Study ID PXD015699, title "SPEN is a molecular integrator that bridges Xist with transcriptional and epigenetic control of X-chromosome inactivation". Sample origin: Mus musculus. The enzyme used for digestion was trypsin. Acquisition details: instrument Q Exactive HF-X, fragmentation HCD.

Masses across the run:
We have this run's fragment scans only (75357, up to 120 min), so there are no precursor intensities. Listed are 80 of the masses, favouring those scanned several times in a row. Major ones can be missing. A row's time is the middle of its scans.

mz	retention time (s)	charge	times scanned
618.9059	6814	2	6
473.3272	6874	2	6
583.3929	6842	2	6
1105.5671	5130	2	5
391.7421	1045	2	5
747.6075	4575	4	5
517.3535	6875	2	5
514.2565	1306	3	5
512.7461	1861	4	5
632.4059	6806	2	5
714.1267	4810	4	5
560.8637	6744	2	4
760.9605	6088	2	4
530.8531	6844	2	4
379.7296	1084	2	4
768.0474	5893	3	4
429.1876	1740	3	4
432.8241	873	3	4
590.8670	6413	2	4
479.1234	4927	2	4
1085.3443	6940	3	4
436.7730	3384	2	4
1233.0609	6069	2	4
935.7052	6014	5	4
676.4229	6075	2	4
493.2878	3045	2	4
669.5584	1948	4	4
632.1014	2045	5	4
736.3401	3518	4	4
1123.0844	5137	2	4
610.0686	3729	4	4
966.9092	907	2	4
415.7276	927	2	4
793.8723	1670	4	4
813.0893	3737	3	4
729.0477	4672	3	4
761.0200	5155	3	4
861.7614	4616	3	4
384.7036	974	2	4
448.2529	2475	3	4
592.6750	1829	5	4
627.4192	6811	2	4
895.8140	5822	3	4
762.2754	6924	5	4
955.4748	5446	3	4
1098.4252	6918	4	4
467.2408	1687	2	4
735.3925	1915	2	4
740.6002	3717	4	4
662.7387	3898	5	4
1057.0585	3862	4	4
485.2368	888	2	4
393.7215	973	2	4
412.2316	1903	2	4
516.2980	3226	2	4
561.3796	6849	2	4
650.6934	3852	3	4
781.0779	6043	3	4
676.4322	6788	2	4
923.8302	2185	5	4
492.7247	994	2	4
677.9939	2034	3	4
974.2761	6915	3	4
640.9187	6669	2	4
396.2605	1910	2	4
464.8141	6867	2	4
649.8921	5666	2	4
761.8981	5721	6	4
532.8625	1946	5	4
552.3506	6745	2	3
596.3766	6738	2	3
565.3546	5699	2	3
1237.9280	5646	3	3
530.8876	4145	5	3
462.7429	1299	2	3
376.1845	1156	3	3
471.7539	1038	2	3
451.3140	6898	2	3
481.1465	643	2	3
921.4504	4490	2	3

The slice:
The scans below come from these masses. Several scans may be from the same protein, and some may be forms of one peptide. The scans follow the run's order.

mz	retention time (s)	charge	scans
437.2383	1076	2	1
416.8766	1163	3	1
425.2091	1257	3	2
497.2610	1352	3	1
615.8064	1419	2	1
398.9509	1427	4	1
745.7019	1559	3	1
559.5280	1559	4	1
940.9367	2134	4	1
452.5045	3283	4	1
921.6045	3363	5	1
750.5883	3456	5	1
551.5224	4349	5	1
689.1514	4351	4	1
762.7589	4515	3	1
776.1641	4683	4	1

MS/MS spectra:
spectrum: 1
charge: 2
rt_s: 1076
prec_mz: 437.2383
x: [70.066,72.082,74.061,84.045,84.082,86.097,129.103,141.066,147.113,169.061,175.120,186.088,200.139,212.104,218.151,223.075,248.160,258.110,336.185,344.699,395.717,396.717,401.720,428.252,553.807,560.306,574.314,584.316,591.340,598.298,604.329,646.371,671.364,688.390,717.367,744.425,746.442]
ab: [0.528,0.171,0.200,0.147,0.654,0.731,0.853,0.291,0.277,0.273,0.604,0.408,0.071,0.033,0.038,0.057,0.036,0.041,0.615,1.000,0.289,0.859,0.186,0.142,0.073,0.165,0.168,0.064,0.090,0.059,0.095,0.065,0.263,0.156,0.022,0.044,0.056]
Labelled peaks: immonium P at 70.066 | b2-NH3 at 169.061 | y1 at 175.120 | b2 at 186.088 | NP internal at 212.104 | y5-NH3++ at 336.185 | y5++ at 344.699 | y6++ at 401.720 | y4-NH3 at 574.314 | y4 at 591.340 | y5-NH3 at 671.364 | y5 at 688.390
Suggested sequence: ANPPRYR - 0.70
Source protein: Tricarboxylate transport protein, mitochondrial (Slc25a1, Q8JZU2), if the peptide is right

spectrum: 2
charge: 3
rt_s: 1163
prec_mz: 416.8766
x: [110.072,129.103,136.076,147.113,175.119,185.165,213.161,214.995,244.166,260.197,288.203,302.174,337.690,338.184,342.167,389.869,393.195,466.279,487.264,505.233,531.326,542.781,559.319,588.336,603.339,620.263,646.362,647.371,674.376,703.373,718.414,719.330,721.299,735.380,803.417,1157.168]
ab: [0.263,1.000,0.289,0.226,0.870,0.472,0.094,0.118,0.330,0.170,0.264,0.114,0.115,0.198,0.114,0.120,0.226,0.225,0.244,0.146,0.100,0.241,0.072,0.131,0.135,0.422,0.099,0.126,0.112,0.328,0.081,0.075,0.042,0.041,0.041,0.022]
Labelled peaks: immonium H at 110.072 | immonium Y at 136.076 | y1 at 175.119 | y4++ at 302.174 | y5++ at 337.690 | y2 at 338.184 | y3 at 466.279 | y8++ at 487.264 | y9-NH3++ at 542.781 | y4 at 603.339 | y5 at 674.376 | y6 at 803.417
Suggested sequence: M(+15.99)QGLEAHKYR - 0.99
Source protein: Tricarboxylate transport protein, mitochondrial (Slc25a1, Q8JZU2)

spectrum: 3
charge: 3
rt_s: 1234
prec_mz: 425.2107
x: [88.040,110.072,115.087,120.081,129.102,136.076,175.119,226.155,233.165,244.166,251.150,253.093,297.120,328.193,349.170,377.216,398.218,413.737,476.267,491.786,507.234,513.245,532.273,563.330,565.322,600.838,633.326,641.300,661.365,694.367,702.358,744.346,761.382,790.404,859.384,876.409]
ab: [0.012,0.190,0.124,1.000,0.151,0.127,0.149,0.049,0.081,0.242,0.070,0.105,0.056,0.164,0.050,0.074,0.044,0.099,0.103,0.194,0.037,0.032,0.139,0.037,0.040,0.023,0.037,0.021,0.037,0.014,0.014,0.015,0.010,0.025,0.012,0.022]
Labelled peaks: immonium D at 88.040 | immonium H at 110.072 | immonium F at 120.081 | y1-H2O at 129.102 | y2-H2O at 226.155 | a2 at 233.165 | y2 at 244.166 | IH internal at 251.150 | HD internal at 253.093 | b3 at 398.218 | y9++ at 507.234 | b4 at 513.245 | y5 at 532.273 | y6 at 633.326 | b5 at 641.300 | y7-NH3 at 744.346 | y7 at 761.382 | y8-NH3 at 859.384 | y8 at 876.409
Suggested sequence: FIHDQTSSNPK - 0.99
Source protein: Tricarboxylate transport protein, mitochondrial (Slc25a1, Q8JZU2)

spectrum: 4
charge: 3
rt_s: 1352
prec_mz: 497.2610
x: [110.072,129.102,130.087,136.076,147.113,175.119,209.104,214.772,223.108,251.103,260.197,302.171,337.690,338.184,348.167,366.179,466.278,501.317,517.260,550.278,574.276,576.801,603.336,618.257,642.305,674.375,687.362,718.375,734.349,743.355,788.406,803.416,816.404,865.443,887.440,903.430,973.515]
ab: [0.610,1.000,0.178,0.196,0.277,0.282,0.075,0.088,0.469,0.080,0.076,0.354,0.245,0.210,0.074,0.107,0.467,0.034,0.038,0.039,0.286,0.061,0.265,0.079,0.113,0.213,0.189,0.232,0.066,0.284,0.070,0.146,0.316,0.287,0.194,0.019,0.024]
Compared with scan 2, this peptide measures about 241.15 Da heavier. Shared peaks include that scan's y1, y2, y3, y4, y4++, y5, y5++ and y6.
Labelled peaks: immonium H at 110.072 | immonium Y at 136.076 | y1 at 175.119 | AH internal at 209.104 | y4++ at 302.171 | y5++ at 337.690 | y2 at 338.184 | y3 at 466.278 | b4 at 517.260 | b5 at 574.276 | b10++ at 576.801 | y4 at 603.336 | y5 at 674.375 | b6 at 687.362 | a7 at 788.406 | y6 at 803.416 | b7 at 816.404 | b8 at 887.440 | y8 at 973.515
Suggested sequence: TRMQGLEAHKYR - 0.99
Source protein: Tricarboxylate transport protein, mitochondrial (Slc25a1, Q8JZU2)

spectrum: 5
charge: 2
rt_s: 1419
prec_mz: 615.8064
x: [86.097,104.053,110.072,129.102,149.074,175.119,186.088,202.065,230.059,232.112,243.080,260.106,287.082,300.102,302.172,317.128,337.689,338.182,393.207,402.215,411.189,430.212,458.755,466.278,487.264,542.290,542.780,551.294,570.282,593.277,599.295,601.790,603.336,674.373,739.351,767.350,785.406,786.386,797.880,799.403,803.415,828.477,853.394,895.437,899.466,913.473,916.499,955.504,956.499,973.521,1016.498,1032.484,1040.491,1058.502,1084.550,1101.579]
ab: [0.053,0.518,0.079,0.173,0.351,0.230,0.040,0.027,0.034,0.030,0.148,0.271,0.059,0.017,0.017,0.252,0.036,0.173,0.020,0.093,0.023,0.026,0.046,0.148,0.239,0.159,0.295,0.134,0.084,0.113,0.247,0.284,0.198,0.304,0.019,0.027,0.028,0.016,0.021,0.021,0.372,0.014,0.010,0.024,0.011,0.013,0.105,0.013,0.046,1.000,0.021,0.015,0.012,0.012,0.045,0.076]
Labelled peaks: none made
Suggested sequence: unidentified

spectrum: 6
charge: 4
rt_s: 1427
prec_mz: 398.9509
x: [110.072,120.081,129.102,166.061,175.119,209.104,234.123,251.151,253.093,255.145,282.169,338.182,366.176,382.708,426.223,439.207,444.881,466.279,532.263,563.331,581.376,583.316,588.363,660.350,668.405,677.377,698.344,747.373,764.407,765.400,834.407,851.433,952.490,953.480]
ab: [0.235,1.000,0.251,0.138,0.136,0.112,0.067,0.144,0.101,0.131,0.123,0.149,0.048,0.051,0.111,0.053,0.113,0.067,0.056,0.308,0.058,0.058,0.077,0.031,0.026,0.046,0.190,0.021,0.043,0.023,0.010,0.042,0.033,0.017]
Compared with scan 3, this peptide measures about 319.16 Da heavier. Shifted by that mass: that scan's y2 to 563.331 (y4 here), y5 to 851.433 (y7 here), y6 to 952.490 (y8 here).
Labelled peaks: immonium H at 110.072 | immonium F at 120.081 | y1 at 175.119 | IH internal at 251.151 | HD internal at 253.093 | y4++ at 282.169 | y2 at 338.182 | IHD internal at 366.176 | y6++ at 382.708 | y7++ at 426.223 | y11+++ at 444.881 | y3 at 466.279 | y9-NH3++ at 532.263 | y4 at 563.331 | y5-NH3 at 660.350 | y5 at 677.377 | y6-NH3 at 747.373 | y6 at 764.407 | y7-NH3 at 834.407 | y7 at 851.433 | y8 at 952.490
Suggested sequence: FIHDQTSSNPKYR - 0.99
Source protein: Tricarboxylate transport protein, mitochondrial (Slc25a1, Q8JZU2)

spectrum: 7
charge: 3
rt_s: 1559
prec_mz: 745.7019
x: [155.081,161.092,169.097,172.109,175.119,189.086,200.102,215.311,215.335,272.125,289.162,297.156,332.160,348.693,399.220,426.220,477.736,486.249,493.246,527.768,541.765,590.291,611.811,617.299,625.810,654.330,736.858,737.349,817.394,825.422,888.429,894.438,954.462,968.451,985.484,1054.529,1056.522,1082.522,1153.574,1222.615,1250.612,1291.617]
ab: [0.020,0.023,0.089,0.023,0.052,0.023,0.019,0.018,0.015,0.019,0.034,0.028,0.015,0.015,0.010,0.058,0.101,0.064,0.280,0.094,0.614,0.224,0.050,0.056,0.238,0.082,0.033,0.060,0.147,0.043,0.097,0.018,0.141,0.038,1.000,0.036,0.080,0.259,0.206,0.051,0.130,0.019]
Labelled peaks: a2 at 161.092 | PA internal at 169.097 | y1 at 175.119 | b2 at 189.086 | b3-H2O at 272.125 | y2 at 289.162 | QPA internal at 297.156 | PAY internal at 332.160 | b6++ at 348.693 | y3 at 426.220 | b8++ at 477.736 | y8++ at 493.246 | b9++ at 541.765 | b10++ at 590.291 | b11-NH3++ at 617.299 | b11++ at 625.810 | y5 at 654.330 | y6 at 817.394 | b7 at 825.422 | y7 at 888.429 | b8 at 954.462 | y8-NH3 at 968.451 | y8 at 985.484 | a9 at 1054.529 | y9 at 1056.522 | b9 at 1082.522 | y10 at 1153.574 | a11 at 1222.615 | b11 at 1250.612
Suggested sequence: TSTLRHEEQPAPAYEVHNR - 0.99
Source protein: Tight junction protein 1 (Tjp1, P39447)

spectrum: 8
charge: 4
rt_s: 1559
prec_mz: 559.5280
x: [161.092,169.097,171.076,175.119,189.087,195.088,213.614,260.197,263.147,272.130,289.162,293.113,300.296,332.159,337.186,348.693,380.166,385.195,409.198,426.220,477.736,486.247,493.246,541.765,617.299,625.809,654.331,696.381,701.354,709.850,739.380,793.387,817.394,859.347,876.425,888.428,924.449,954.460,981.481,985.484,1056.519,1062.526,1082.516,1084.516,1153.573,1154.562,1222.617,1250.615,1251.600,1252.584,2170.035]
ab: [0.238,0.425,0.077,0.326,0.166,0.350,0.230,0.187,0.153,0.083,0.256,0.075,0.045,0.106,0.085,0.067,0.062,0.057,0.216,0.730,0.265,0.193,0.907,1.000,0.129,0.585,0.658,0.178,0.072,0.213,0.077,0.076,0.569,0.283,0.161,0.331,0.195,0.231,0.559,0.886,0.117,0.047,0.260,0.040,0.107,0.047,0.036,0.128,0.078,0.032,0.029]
The same neutral mass as scan 7, at another charge and at about the same time. Recurring here: scan 7's y3, y5, y6, y7, y8, y8++, y9 and y10.
Labelled peaks: a2 at 161.092 | PA internal at 169.097 | b2-H2O at 171.076 | y1 at 175.119 | b2 at 189.087 | y3++ at 213.614 | y4++ at 263.147 | y2-NH3 at 272.130 | y2 at 289.162 | YE internal at 293.113 | PAY internal at 332.159 | PAPA internal at 337.186 | b6++ at 348.693 | y10+++ at 385.195 | y6++ at 409.198 | y3 at 426.220 | b8++ at 477.736 | y8++ at 493.246 | b9++ at 541.765 | b11-NH3++ at 617.299 | b11++ at 625.809 | y5 at 654.331 | b6 at 696.381 | b13++ at 709.850 | y6 at 817.394 | y7 at 888.428 | b8 at 954.460 | y8 at 985.484 | y9 at 1056.519 | b9 at 1082.516 | y10 at 1153.573 | a11 at 1222.617 | b11 at 1250.615
Suggested sequence: TSTLRHEEQPAPAYEVHNR - 0.99
Source protein: Tight junction protein 1 (Tjp1, P39447)

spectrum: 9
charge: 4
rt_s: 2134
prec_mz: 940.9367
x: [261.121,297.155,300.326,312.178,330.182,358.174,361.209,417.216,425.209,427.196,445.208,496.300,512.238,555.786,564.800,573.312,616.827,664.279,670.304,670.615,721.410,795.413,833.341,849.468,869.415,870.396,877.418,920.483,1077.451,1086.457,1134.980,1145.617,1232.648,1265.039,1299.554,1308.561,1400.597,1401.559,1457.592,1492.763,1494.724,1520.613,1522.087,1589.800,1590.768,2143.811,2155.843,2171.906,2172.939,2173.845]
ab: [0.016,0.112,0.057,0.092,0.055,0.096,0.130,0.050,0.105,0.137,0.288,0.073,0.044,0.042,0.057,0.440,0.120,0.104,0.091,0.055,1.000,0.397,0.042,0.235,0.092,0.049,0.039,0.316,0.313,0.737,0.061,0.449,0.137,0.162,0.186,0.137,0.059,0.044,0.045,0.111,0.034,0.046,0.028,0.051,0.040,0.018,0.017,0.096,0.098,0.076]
Labelled peaks: YP internal at 261.121 | PQA internal at 297.155 | y2 at 312.178 | YPP internal at 358.174 | y6++ at 361.209 | PPYS internal at 445.208 | y4 at 496.300 | y10-NH3++ at 564.800 | y10++ at 573.312 | y11++ at 616.827 | y6 at 721.410 | y14++ at 795.413 | b15++ at 833.341 | y7 at 849.468 | y22+++ at 877.418 | b19-H2O++ at 1077.451 | b19++ at 1086.457 | b20++ at 1134.980 | y10 at 1145.617 | y11 at 1232.648 | b22++ at 1265.039 | b23-H2O++ at 1299.554 | b23++ at 1308.561 | y13 at 1492.763 | b19 at 2171.906
Suggested sequence: SSEPVREDSSGMHHENQTYPPYSPQAQPQAIHR - 0.90
Source protein: Tight junction protein 1 (Tjp1, P39447)

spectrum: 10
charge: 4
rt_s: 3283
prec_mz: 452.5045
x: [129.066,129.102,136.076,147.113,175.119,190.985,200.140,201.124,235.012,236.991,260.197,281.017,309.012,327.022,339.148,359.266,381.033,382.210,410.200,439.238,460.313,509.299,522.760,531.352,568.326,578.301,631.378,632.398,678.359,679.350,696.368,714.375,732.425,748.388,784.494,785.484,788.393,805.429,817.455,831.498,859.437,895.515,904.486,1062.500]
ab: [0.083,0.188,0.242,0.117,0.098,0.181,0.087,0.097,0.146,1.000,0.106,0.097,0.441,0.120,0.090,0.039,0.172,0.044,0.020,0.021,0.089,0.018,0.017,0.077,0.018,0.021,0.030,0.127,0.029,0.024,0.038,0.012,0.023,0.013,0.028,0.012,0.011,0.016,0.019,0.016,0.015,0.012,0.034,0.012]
Labelled peaks: y1-H2O at 129.102 | immonium Y at 136.076 | y1 at 147.113 | y2 at 260.197 | y3 at 359.266 | b4-H2O at 410.200 | y4 at 460.313 | b10-H2O++ at 522.760 | y5 at 531.352 | y6 at 632.398 | b7-H2O at 696.368 | b7 at 714.375 | y8-H2O at 784.494 | y8-NH3 at 785.484 | b8-H2O at 859.437
Suggested sequence: EQGLKGTYQGLTATVLK - 0.90
Source protein: Tricarboxylate transport protein, mitochondrial (Slc25a1, Q8JZU2)

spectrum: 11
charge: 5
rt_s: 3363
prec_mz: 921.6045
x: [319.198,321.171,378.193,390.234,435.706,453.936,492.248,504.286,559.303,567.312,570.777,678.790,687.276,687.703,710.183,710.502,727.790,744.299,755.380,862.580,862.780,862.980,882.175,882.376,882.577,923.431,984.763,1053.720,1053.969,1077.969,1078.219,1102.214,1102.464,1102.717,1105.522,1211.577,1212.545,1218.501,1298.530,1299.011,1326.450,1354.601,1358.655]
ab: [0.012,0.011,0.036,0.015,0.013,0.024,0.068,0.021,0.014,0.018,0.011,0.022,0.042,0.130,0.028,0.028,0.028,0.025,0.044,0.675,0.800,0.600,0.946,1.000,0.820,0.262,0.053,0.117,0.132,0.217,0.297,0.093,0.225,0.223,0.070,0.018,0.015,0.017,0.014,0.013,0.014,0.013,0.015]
Labelled peaks: none made
Suggested sequence: unassigned

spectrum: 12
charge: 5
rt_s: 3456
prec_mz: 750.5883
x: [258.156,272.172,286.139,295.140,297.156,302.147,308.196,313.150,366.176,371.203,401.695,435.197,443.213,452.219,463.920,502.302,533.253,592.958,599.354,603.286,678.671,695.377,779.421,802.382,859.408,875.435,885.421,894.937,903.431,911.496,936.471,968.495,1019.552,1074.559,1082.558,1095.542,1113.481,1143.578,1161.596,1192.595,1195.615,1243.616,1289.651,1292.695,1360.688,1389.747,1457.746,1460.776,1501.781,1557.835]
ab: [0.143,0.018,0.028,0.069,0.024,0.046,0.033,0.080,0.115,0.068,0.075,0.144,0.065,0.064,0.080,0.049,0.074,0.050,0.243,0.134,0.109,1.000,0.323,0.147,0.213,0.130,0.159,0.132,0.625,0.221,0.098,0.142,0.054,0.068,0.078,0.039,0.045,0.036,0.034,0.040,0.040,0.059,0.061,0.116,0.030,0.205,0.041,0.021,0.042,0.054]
Labelled peaks: PSQ-H2O internal at 295.140 | PAQ internal at 297.156 | b5++ at 302.147 | PPL internal at 308.196 | PSQ internal at 313.150 | b6++ at 366.176 | y3 at 371.203 | b7++ at 401.695 | b3 at 435.197 | b8-H2O++ at 443.213 | b8++ at 452.219 | y13+++ at 463.920 | PPPPL internal at 502.302 | PPPPPL internal at 599.354 | b5 at 603.286 | y13++ at 695.377 | y15++ at 779.421 | b7 at 802.382 | a8 at 875.435 | b8-H2O at 885.421 | b8 at 903.431 | y18++ at 968.495 | y10 at 1082.558 | y12 at 1292.695 | y13 at 1389.747 | y14 at 1460.776 | b14 at 1501.781 | y15 at 1557.835
Suggested sequence: RYDPAQATPPPPPLPSQYSQPAPPLSSSSLHIHSK - 0.90
Source protein: Tight junction protein 1 (Tjp1, P39447)

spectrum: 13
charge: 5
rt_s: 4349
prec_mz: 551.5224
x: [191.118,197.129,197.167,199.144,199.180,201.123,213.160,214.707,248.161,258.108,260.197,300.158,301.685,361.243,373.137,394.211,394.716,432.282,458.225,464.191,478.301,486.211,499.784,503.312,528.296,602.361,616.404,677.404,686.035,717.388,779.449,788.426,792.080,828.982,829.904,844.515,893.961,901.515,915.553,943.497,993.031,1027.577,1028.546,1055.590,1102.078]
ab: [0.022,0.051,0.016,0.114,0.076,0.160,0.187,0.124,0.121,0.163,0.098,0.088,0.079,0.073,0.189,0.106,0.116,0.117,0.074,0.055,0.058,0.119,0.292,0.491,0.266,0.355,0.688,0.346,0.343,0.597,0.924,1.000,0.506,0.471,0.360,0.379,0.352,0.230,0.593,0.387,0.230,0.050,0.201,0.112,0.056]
Labelled peaks: b2 at 199.144 | IAD internal at 300.158 | y5++ at 301.685 | y7++ at 394.716 | y9++ at 499.784 | y10++ at 528.296 | y5 at 602.361 | y6 at 717.388 | y7 at 788.426 | y8 at 901.515 | y10 at 1055.590
Suggested sequence: VVLREAGFLRPVTIFGPIADVAREK - 0.90
Source protein: Tight junction protein 1 (Tjp1, P39447)
Likely also present: GEADILAALTK (2+), giving y2 at 248.161 | b3 at 258.108 | y3 at 361.243 | b4 at 373.137 | y4 at 432.282 | y6 at 616.404 | y8 at 844.515 | y9 at 915.553

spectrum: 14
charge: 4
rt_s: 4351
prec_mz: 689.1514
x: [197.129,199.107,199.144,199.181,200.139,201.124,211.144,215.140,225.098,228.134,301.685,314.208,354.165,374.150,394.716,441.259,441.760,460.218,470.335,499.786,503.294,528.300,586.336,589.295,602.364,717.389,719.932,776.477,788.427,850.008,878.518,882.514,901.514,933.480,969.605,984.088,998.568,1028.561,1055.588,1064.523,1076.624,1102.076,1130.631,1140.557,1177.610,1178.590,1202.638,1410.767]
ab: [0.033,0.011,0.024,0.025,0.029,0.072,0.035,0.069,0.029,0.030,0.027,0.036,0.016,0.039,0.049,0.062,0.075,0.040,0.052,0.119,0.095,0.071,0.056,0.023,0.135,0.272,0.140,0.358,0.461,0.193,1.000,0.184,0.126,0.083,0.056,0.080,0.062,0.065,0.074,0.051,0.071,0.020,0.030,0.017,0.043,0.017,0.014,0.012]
The same neutral mass as scan 13, in a different charge state and at about the same time. The peaks in common include that scan's y5++, y6, y7, y7++, y8, y9++, y10 and y10++.
Labelled peaks: PV internal at 197.129 | b2 at 199.144 | VT internal at 201.124 | PI internal at 211.144 | TI internal at 215.140 | y5++ at 301.685 | VTI internal at 314.208 | y7++ at 394.716 | y9++ at 499.786 | y4 at 503.294 | y10++ at 528.300 | y5 at 602.364 | y6 at 717.389 | b13++ at 719.932 | b14++ at 776.477 | y7 at 788.427 | b15++ at 850.008 | b16++ at 878.518 | y8 at 901.514 | y9 at 998.568 | y10 at 1055.588 | b20++ at 1076.624
Suggested sequence: VVLREAGFLRPVTIFGPIADVAREK - 0.90
Source protein: Tight junction protein 1 (Tjp1, P39447)

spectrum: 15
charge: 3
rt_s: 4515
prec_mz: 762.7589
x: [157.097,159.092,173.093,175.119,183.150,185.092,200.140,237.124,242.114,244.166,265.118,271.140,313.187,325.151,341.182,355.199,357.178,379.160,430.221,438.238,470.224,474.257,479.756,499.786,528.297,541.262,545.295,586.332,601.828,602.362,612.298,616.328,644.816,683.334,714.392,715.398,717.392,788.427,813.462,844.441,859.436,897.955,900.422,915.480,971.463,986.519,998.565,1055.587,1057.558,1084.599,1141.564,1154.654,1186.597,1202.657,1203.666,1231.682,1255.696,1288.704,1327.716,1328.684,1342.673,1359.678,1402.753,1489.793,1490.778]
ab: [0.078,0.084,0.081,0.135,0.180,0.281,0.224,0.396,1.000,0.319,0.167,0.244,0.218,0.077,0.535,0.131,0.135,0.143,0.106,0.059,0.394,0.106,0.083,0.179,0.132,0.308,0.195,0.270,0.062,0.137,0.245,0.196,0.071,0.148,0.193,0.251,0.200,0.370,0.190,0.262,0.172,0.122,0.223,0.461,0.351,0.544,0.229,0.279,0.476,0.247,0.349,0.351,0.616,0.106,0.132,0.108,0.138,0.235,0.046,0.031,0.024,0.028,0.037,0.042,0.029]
Against scan 13, this peptide measures about 467.32 Da lighter. Shared peaks include scan 13's y5, y6, y7, y9++, y10 and y10++.
Labelled peaks: a2 at 173.093 | y9++ at 499.786 | y10++ at 528.297 | y11++ at 601.828 | y5 at 602.362 | y6 at 717.392 | y7 at 788.427 | y9 at 998.565 | y10 at 1055.587 | y11 at 1202.657 | y11 isotope at 1203.666 | b11 at 1231.682 | b12 at 1288.704
Suggested sequence: EAGFLRPVTIFGPIADVAREK - 0.90
Source protein: Tight junction protein 1 (Tjp1, P39447)
Likely also present: VGNLGLATSFFNER (2+), giving b2 at 157.097 | y1 at 175.119 | b3 at 271.140 | y7 at 900.422 | y8 at 971.463 | y10 at 1141.564

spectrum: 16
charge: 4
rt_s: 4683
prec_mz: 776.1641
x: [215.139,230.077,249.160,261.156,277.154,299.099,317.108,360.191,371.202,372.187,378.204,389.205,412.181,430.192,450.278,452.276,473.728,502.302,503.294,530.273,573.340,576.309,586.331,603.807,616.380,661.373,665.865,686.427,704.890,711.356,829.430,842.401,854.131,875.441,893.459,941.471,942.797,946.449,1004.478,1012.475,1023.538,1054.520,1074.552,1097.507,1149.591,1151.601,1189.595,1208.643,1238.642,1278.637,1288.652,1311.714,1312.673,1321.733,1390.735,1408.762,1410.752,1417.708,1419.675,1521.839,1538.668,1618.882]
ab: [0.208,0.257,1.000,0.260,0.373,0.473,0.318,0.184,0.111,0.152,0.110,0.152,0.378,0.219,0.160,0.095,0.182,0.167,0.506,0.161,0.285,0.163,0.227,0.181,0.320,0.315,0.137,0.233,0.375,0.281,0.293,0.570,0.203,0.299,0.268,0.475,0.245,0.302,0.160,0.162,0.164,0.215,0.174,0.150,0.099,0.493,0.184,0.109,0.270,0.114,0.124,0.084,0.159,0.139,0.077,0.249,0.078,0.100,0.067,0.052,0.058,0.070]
Labelled peaks: b2 at 230.077 | b3-H2O at 299.099 | b3 at 317.108 | b4-H2O at 412.181 | b4 at 430.192 | y11++ at 576.309 | y7 at 711.356 | y8 at 842.401 | y9 at 941.471 | y11 at 1151.601 | y12 at 1238.642 | b13-NH3 at 1390.735
Suggested sequence: DNSILPPLDKEKGETLLSPLVMCGPHGLK - 0.90
Source protein: Tight junction protein 1 (Tjp1, P39447)
Likely also present: YLTVATVFRGPMSMKEVDEQMLAIQNK (4+), giving y2 at 261.156 | b2 at 277.154 | b3 at 378.204 | y4 at 502.302 | y10 at 1189.595 | y11 at 1288.652

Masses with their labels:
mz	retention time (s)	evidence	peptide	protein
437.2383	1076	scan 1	ANPPRYR (uncertain)	Slc25a1, if the peptide is right
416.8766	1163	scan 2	M(+15.99)QGLEAHKYR	Slc25a1
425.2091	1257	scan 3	FIHDQTSSNPK	Slc25a1
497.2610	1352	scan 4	TRMQGLEAHKYR	Slc25a1
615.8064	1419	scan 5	not assigned	-
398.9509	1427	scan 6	FIHDQTSSNPKYR	Slc25a1
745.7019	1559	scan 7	TSTLRHEEQPAPAYEVHNR	Tjp1
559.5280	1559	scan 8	TSTLRHEEQPAPAYEVHNR	Tjp1
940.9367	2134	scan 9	SSEPVREDSSGMHHENQTYPPYSPQAQPQAIHR	Tjp1
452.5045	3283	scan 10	EQGLKGTYQGLTATVLK	Slc25a1
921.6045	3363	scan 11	not assigned	-
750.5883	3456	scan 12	RYDPAQATPPPPPLPSQYSQPAPPLSSSSLHIHSK	Tjp1
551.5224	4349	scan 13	VVLREAGFLRPVTIFGPIADVAREK	Tjp1
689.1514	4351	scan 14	VVLREAGFLRPVTIFGPIADVAREK	Tjp1
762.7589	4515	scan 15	EAGFLRPVTIFGPIADVAREK	Tjp1
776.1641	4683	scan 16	DNSILPPLDKEKGETLLSPLVMCGPHGLK	Tjp1

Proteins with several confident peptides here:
- Scans 2, 3, 4, 6 and 10: 5 peptides of Tricarboxylate transport protein, mitochondrial (Slc25a1, Q8JZU2). These scans cover residues 150-162, 174-190 and 246-257 of its 311 residues. Scan 1 may belong here too.
- Scans 7, 8, 9, 12, 13, 14, 15 and 16: 6 peptides of Tight junction protein 1 (Tjp1, P39447). These scans cover residues 636-660, 877-909, 1151-1169, 1416-1450 and 1675-1703 of its 1745 residues.